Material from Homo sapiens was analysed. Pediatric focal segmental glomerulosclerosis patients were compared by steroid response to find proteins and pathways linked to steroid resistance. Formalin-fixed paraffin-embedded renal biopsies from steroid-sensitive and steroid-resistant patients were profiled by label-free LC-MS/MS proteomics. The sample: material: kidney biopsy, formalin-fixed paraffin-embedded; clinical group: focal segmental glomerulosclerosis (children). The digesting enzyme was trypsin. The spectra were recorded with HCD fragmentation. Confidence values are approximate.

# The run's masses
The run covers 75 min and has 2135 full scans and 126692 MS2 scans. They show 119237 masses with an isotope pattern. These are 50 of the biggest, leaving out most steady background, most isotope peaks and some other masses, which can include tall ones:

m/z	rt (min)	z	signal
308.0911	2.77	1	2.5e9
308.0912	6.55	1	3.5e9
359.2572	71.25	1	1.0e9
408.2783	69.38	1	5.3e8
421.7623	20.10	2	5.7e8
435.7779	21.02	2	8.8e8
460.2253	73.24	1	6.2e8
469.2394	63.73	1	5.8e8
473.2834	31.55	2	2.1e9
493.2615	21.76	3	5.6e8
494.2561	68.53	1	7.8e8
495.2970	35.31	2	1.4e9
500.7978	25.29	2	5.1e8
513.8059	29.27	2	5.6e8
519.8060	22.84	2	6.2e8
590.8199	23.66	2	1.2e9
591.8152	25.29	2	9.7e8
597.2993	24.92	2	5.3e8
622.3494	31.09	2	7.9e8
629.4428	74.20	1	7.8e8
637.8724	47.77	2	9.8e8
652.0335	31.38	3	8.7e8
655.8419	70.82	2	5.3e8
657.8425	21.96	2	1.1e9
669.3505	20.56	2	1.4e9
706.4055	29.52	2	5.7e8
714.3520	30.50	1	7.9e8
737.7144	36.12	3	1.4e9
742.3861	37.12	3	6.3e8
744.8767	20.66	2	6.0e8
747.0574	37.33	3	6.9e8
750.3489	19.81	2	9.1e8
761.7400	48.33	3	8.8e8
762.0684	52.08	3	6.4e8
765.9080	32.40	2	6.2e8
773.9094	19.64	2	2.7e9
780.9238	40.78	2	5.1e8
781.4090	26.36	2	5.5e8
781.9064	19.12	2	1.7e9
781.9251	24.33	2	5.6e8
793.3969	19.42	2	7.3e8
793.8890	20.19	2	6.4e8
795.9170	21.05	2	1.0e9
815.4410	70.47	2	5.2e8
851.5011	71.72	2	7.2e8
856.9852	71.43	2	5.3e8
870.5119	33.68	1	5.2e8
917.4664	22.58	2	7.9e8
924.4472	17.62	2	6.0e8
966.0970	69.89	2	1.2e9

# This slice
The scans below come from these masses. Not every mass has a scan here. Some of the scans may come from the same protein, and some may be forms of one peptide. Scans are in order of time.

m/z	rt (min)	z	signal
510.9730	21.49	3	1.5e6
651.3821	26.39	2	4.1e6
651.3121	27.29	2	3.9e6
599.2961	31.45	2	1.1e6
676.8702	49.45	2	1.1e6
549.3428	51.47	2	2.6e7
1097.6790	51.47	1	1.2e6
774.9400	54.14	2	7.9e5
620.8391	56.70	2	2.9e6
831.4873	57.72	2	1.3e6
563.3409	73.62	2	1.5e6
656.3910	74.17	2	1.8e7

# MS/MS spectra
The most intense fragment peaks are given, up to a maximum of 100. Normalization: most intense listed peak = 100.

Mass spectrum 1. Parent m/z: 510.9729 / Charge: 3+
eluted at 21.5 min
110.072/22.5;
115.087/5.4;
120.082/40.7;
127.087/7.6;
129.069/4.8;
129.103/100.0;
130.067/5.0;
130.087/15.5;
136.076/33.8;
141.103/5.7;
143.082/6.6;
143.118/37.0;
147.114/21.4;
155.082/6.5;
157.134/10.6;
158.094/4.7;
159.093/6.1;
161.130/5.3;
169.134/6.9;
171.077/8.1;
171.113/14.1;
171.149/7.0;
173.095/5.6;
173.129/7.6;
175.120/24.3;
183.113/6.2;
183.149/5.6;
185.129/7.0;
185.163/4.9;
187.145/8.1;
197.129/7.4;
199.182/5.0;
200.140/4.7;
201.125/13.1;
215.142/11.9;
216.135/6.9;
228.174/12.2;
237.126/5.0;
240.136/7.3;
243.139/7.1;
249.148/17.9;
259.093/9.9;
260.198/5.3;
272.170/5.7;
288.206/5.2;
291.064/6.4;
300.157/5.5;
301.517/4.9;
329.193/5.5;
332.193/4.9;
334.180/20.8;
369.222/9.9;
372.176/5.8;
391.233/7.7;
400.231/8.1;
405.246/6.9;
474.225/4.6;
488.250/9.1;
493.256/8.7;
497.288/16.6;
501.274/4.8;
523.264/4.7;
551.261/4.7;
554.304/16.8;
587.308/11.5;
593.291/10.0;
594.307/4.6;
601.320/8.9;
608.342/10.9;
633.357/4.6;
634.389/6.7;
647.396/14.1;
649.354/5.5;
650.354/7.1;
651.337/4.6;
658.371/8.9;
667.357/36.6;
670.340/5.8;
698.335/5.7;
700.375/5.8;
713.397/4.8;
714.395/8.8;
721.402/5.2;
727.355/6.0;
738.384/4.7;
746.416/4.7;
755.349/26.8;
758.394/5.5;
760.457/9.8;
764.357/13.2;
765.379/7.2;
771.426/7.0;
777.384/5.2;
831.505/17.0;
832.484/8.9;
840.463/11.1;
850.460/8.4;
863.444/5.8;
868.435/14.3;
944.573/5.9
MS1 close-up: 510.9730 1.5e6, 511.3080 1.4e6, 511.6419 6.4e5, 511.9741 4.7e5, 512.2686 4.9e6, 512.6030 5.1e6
Top hit: SKEEILAINK[+14.0157]PFK (probable)
Ions assigned:
129.103: y1-18
120.082: F immonium
147.114: y1
831.505: y7
130.087: y1-17
647.396: y5
587.308: b5
760.457: y6
391.233: y3
771.426: b7
216.135: b2
700.375: b6
173.095: b3^2+
474.225: b4

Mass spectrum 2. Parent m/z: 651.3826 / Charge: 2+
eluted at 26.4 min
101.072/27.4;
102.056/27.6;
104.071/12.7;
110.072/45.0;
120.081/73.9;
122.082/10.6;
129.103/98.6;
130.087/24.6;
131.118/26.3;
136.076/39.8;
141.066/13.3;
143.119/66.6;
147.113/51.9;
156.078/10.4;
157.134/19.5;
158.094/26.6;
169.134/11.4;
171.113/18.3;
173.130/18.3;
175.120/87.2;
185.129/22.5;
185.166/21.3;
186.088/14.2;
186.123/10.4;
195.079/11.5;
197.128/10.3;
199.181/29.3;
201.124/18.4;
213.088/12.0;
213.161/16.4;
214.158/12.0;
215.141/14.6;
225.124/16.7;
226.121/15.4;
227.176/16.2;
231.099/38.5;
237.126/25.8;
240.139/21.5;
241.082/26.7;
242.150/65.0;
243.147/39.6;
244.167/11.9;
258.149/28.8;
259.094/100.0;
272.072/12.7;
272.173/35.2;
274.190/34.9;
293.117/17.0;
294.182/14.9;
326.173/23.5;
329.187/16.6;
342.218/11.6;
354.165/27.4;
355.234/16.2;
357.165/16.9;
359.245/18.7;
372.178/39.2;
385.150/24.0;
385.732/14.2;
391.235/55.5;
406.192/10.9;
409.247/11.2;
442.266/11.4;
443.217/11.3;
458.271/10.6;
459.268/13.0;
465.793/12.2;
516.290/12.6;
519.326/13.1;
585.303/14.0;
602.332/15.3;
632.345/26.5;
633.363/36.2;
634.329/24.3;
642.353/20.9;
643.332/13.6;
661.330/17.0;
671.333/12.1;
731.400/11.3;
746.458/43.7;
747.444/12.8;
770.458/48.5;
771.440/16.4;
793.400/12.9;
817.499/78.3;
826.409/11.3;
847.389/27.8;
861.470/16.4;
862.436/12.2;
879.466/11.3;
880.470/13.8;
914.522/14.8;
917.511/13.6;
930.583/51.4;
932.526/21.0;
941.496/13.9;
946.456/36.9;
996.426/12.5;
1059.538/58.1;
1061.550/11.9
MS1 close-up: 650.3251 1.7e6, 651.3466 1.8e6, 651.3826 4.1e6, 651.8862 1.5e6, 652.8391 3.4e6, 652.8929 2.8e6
Top hit: EEILAINKPFK (secure)
Ions assigned:
259.094: b2
129.103: y1-18
817.499: y7
120.081: F immonium
391.235: y3
147.113: y1
930.583: y8
746.458: y6
372.178: b3
231.099: a2
102.056: a1
354.165: b3-18
241.082: b2-18
130.087: y1-17
294.182: y2
519.326: y4
465.793: y8^2+
409.247: y7^2+

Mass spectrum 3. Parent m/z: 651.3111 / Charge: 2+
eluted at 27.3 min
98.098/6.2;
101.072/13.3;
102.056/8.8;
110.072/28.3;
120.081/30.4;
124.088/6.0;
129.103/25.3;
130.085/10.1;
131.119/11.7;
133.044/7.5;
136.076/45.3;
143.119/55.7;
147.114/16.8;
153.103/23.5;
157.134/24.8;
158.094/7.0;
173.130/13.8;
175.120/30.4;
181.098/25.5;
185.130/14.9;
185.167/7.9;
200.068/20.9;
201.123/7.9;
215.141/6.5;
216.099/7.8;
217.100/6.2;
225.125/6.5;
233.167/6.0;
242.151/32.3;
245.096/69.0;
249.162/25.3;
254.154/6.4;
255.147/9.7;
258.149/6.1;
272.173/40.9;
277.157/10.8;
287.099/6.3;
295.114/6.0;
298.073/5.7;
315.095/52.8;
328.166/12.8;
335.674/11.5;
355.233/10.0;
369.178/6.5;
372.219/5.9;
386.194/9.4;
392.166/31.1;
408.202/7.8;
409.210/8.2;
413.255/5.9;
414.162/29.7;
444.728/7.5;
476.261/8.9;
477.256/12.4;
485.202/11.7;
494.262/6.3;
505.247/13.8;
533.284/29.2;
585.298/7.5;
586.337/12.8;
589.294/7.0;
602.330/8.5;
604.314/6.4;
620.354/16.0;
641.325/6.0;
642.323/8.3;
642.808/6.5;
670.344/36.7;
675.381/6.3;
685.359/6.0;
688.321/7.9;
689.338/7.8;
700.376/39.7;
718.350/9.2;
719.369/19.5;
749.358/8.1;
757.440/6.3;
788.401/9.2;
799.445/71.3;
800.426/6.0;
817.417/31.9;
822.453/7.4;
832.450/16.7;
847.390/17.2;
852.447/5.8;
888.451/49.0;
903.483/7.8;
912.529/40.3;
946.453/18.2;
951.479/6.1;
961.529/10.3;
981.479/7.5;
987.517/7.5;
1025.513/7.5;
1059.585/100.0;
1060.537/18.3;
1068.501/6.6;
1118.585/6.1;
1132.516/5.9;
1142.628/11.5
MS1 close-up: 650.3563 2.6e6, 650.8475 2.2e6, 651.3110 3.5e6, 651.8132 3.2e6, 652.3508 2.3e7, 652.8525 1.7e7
Top hit: [+27.9949]-GNDVAFHFNPR (probable)
Ions assigned:
315.095: b3
888.451: y7
272.173: y2
670.344: y5
817.417: y6
120.081: F immonium
175.120: y1
414.162: b4
533.284: y4
110.072: H immonium
200.068: b2
485.202: b5
335.674: y5^2+
255.147: y2-17
409.210: y6^2+
444.728: y7^2+
987.517: y8
158.094: y1-17
287.099: a3
494.262: y8^2+
298.073: b3-17

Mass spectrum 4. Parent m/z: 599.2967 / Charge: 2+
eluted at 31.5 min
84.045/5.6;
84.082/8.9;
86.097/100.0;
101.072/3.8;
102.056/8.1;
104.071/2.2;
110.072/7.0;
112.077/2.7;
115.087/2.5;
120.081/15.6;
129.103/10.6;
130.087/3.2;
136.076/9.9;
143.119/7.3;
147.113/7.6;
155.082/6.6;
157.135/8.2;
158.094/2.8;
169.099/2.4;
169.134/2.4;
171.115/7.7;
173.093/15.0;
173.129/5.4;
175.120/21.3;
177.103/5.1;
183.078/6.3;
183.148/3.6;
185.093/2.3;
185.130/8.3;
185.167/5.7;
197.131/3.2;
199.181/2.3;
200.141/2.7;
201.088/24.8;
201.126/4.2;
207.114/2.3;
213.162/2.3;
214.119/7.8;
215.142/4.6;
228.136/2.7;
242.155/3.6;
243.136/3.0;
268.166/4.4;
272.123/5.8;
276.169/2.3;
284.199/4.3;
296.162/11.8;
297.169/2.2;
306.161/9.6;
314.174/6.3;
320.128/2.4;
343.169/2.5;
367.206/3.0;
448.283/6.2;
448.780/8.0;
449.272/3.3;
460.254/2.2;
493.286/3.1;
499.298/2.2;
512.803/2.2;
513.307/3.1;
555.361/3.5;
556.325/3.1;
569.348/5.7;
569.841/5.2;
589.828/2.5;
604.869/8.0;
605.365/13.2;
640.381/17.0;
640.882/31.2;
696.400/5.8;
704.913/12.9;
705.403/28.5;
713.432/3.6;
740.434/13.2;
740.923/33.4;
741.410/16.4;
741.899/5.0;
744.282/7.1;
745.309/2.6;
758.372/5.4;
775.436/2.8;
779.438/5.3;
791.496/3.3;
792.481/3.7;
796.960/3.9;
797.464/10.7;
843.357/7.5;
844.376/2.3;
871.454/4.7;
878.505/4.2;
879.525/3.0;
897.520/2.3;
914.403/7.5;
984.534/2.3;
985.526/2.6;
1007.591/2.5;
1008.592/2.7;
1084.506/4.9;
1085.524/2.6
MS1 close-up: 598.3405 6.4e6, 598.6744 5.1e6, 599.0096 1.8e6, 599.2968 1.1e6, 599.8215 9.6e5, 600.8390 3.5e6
Top hit: IGLAVC[+57.0215]YDMR (secure)
Ions assigned:
86.097: L/I immonium
175.120: y1
136.076: Y immonium
306.161: y2
171.115: b2
914.403: y7
843.357: y6
143.119: a2
744.282: y5
1084.506: y9
284.199: b3
158.094: y1-17

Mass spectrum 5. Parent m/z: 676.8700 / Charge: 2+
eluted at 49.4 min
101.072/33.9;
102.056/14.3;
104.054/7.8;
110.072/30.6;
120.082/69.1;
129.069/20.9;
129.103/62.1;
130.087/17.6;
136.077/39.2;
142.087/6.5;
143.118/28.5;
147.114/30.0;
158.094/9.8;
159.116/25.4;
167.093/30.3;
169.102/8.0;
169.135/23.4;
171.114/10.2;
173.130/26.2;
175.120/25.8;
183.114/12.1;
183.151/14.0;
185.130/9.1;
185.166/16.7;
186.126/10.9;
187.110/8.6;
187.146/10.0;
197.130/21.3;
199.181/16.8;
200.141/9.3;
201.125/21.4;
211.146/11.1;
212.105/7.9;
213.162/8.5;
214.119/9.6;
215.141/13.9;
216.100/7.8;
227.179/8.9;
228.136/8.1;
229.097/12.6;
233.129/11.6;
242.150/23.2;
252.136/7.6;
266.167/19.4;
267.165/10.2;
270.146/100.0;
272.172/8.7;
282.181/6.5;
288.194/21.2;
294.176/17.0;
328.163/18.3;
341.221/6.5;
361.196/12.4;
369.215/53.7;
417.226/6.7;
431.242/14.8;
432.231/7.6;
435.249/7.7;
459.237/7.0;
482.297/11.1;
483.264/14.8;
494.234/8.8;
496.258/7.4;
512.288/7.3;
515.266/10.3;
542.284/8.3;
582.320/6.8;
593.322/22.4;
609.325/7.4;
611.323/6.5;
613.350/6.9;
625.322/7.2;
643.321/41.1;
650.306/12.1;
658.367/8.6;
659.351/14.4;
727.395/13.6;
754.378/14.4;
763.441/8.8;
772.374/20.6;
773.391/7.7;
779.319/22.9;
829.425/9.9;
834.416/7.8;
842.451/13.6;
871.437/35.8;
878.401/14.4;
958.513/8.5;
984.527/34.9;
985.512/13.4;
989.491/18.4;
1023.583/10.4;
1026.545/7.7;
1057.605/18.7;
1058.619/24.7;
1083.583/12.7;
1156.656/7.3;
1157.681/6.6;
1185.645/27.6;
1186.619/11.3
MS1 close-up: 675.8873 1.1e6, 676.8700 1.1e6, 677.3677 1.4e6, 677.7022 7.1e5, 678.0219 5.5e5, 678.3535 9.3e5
Top hit: [+27.9949]-IQVLVEPDHFK (probable)
Ions assigned:
270.146: b2
120.082: F immonium
129.103: y1-18
369.215: b3
643.321: y5
871.437: y7
984.527: y8
101.072: Q immonium
110.072: H immonium
147.114: y1
242.150: a2
772.374: y6
130.087: y1-17
431.242: y3
102.056: E immonium
1083.583: y9
482.297: b4
252.136: b2-18
625.322: y5-18
142.087: b1
341.221: a3

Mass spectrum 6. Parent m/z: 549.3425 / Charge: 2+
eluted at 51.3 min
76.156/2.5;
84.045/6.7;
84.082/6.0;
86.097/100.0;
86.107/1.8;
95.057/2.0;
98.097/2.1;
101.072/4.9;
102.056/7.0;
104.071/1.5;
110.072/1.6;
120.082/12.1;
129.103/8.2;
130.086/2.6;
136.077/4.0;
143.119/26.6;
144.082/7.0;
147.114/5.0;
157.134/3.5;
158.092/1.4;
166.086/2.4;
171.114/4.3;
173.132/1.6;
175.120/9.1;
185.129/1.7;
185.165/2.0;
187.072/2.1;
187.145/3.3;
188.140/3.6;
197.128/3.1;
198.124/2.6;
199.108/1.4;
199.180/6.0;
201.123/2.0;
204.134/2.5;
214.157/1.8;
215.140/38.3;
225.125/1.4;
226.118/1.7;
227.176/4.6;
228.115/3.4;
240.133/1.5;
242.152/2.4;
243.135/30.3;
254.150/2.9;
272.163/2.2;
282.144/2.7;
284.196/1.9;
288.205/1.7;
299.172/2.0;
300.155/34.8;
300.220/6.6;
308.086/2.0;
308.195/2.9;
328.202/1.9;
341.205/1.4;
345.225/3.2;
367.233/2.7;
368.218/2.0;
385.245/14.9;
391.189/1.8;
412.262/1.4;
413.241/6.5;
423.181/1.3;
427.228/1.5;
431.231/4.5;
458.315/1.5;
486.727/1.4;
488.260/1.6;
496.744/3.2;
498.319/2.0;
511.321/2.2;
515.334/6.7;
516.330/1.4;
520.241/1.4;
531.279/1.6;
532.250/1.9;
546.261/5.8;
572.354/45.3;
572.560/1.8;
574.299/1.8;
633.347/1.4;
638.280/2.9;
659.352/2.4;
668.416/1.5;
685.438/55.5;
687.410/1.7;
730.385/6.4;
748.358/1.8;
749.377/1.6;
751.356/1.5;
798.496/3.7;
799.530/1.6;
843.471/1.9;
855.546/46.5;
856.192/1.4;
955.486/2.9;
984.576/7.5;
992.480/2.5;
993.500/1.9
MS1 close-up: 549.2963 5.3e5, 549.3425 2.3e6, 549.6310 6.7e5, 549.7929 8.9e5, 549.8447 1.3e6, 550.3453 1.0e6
Top hit: LEGILGGLGLR (secure)
Ions assigned:
86.097: L/I immonium
685.438: y7
855.546: y9
572.354: y6
215.140: a2
300.155: b3
243.135: b2
143.119: internal GI-28
385.245: a4
175.120: y1
984.576: y10
102.056: E immonium
84.045: E-18 immonium
515.334: y5
413.241: b4
199.180: internal IL-28
227.176: internal IL
171.114: internal GI
345.225: y3
282.144: b3-18
272.163: a3
187.072: internal EG
284.196: internal GIL
328.202: y3-17
288.205: y2
458.315: y4
668.416: y7-17
158.092: y1-17
225.125: b2-18

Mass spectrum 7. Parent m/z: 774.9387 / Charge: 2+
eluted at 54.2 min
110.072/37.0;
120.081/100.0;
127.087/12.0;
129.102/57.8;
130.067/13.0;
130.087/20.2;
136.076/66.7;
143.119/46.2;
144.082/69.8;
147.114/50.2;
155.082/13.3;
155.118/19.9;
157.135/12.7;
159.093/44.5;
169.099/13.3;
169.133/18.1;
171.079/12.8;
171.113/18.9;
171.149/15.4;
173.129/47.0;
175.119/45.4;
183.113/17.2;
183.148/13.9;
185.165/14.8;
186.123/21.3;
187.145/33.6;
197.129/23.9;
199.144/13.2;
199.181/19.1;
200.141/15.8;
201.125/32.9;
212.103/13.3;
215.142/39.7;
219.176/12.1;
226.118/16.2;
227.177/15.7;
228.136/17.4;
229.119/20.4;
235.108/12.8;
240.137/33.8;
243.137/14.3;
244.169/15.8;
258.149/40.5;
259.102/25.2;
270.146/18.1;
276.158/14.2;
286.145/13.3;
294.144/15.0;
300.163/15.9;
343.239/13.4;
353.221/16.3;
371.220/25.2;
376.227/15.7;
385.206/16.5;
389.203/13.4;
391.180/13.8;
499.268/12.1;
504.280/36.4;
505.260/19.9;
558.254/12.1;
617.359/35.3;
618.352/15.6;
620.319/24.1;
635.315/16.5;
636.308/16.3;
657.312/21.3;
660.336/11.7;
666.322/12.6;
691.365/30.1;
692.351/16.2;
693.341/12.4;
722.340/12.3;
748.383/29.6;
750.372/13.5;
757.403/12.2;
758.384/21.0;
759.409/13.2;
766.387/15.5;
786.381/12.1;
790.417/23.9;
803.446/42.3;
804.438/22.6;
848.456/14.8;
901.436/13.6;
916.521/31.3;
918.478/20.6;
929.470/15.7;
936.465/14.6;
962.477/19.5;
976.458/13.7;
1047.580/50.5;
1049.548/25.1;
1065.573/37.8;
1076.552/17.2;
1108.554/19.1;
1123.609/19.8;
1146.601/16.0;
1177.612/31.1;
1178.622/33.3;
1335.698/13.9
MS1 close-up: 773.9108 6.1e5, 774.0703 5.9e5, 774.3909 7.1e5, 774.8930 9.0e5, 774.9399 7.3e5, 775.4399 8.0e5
Top hit: IGSIIFQVASGDITK (probable)
Ions assigned:
120.081: F immonium
129.102: y1-18
147.114: y1
143.119: a2
258.149: b3
1065.573: y10
240.137: b3-18
1178.622: y11
691.365: y7
620.319: y6
790.417: y8
918.478: y9
130.087: y1-17
171.113: b2
353.221: b4-18
343.239: y3-18

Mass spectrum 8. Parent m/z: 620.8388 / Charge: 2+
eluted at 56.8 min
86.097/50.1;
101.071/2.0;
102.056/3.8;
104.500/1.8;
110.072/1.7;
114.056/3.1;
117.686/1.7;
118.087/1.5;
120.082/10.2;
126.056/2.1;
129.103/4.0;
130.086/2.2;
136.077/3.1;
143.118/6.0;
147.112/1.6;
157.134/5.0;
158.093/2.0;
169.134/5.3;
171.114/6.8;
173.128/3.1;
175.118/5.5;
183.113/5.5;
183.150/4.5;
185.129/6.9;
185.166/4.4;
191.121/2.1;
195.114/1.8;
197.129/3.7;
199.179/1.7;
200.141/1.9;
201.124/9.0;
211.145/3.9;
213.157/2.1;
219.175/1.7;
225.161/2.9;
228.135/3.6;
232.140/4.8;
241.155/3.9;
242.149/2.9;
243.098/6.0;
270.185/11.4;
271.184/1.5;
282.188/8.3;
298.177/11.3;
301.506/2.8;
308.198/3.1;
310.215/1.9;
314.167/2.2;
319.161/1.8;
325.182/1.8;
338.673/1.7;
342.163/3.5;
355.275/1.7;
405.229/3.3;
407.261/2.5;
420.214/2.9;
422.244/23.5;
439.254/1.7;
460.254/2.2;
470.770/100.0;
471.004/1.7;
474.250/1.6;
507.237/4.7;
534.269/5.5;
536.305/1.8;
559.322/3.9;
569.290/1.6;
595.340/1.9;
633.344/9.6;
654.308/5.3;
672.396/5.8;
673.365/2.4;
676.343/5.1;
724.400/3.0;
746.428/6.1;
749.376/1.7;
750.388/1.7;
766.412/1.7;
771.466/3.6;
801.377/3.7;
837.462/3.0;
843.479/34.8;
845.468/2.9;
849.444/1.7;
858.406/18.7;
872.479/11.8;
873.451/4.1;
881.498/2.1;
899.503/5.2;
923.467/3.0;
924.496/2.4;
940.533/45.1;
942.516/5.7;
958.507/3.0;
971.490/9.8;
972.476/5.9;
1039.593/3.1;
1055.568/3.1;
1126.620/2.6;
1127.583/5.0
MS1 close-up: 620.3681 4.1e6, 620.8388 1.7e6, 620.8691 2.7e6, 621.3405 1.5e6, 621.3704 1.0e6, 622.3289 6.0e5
Top hit: LGVLGFFSTGDK (secure)
Ions assigned:
86.097: L/I immonium
858.406: y8
270.185: b3
120.082: F immonium
971.490: y9
171.114: b2
143.118: a2
654.308: y6
1127.583: y11
507.237: y5
129.103: y1-18
801.377: y7
420.214: y4
130.086: y1-17
319.161: y3
147.112: y1
Apparently also in the isolation window: LSVPPLVEVMR, 2+, precursor 620.37. Ions: y1 175.118, b2 201.124, y3 405.229, y5 633.344, y6 746.428, y7 843.479, y8 940.533

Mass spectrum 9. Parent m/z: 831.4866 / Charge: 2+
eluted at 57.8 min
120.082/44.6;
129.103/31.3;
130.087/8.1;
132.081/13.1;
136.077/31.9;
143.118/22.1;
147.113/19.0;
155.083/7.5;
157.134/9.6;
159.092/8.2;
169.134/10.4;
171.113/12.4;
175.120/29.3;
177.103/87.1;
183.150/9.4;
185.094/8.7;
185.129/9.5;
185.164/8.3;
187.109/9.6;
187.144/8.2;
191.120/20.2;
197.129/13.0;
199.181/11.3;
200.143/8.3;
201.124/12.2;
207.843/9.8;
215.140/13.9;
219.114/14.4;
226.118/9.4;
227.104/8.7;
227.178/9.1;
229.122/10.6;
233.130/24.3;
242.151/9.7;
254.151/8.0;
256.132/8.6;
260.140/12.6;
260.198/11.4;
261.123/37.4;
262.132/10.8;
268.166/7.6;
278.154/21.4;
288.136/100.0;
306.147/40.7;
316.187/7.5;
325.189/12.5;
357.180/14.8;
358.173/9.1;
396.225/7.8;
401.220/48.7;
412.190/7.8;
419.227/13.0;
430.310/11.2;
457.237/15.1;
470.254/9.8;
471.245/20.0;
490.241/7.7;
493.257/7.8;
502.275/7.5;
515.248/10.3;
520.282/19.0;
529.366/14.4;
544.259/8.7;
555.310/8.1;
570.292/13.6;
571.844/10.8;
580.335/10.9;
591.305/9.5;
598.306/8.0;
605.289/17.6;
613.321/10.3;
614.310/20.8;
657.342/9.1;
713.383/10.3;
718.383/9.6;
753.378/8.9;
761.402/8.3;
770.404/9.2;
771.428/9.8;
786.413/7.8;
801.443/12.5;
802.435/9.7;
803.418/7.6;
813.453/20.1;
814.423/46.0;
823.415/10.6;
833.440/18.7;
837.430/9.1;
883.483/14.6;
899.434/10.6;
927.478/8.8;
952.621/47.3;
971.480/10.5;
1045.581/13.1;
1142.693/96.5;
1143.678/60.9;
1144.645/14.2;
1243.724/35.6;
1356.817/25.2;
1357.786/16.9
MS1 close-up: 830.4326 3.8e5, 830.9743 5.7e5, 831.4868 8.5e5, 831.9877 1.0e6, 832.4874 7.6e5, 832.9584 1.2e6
Top hit: [+57.0215]-FTITPSTTQVVGILK (favoured)
Ions assigned:
288.136: b2-18
1142.693: y11
177.103: a1
401.220: b3-18
120.082: F immonium
306.147: b2
1243.724: y12
129.103: y1-18
1356.817: y13
278.154: a2
147.113: y1
520.282: b4
529.366: y5
419.227: b3
260.198: y2
430.310: y4
571.844: y11^2+
515.248: internal PSTTQ
130.087: y1-17
316.187: internal TIT
502.275: b4-18

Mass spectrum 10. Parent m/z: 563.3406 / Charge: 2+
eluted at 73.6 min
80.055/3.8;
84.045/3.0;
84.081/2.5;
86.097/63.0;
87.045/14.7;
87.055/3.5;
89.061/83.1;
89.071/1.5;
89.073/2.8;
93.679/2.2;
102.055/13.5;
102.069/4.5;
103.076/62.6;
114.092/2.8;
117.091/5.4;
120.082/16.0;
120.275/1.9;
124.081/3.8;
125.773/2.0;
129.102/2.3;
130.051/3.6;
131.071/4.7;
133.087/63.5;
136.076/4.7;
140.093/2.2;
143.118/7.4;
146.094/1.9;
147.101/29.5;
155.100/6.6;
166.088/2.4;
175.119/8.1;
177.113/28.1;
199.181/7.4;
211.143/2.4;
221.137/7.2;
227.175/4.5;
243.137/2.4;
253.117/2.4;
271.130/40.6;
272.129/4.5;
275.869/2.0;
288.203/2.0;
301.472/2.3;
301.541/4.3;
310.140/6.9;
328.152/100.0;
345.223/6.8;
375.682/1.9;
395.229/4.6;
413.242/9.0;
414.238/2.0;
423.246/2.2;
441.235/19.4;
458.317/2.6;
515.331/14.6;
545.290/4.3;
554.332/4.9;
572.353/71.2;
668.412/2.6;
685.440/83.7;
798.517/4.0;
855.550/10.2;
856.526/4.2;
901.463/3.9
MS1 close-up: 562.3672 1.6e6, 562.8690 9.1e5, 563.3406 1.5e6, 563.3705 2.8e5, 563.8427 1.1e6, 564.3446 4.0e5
Against scan 6, this peptide measures about 28.00 Da heavier. Shared peaks include that scan's y1, y2, y3, y5, y6, y7 and y9. Shifted by that mass: that scan's b2 to 271.130, b3 to 328.152, b4 to 441.235.
Top hit: [+27.9949]-LEGILGGLGLR (probable)
Ions assigned:
328.152: b3
685.440: y7
572.353: y6
86.097: L/I immonium
271.130: b2
441.235: b4
515.331: y5
102.055: E immonium
855.550: y9
413.242: a4
175.119: y1
199.181: internal IL-28
310.140: b3-18
345.223: y3
554.332: prec-18^2+
227.175: internal IL
798.517: y8
84.045: E-18 immonium
114.092: a1
668.412: y7-17
253.117: b2-18
243.137: a2
288.203: y2

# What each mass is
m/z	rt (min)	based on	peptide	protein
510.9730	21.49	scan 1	SKEEILAINK[+14.0157]PFK	CES2
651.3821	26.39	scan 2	EEILAINKPFK	CES2
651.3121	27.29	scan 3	[+27.9949]-GNDVAFHFNPR	LGALS3
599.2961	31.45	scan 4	IGLAVC[+57.0215]YDMR	NIT1
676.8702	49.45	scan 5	[+27.9949]-IQVLVEPDHFK	LGALS3
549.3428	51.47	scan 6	LEGILGGLGLR	HDHD3
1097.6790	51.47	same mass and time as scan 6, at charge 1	LEGILGGLGLR	HDHD3
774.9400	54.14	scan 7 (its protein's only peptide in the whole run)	IGSIIFQVASGDITK	PARP14 (rests on one peptide)
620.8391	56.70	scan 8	LGVLGFFSTGDK	CES2
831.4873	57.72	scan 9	[+57.0215]-FTITPSTTQVVGILK (uncertain)	CAPZA2, if the peptide is right
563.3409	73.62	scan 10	[+27.9949]-LEGILGGLGLR	HDHD3
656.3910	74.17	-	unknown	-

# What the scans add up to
- Scans 1, 2 and 8: 3 peptides of Cocaine esterase (CES2, O00748). These scans cover residues 179-190 and 296-308 of its 559 residues.
- Scans 3 and 5: 2 peptides of Galectin-3 (LGALS3, P17931). These scans cover residues 152-162 and 200-210 of its 250 residues.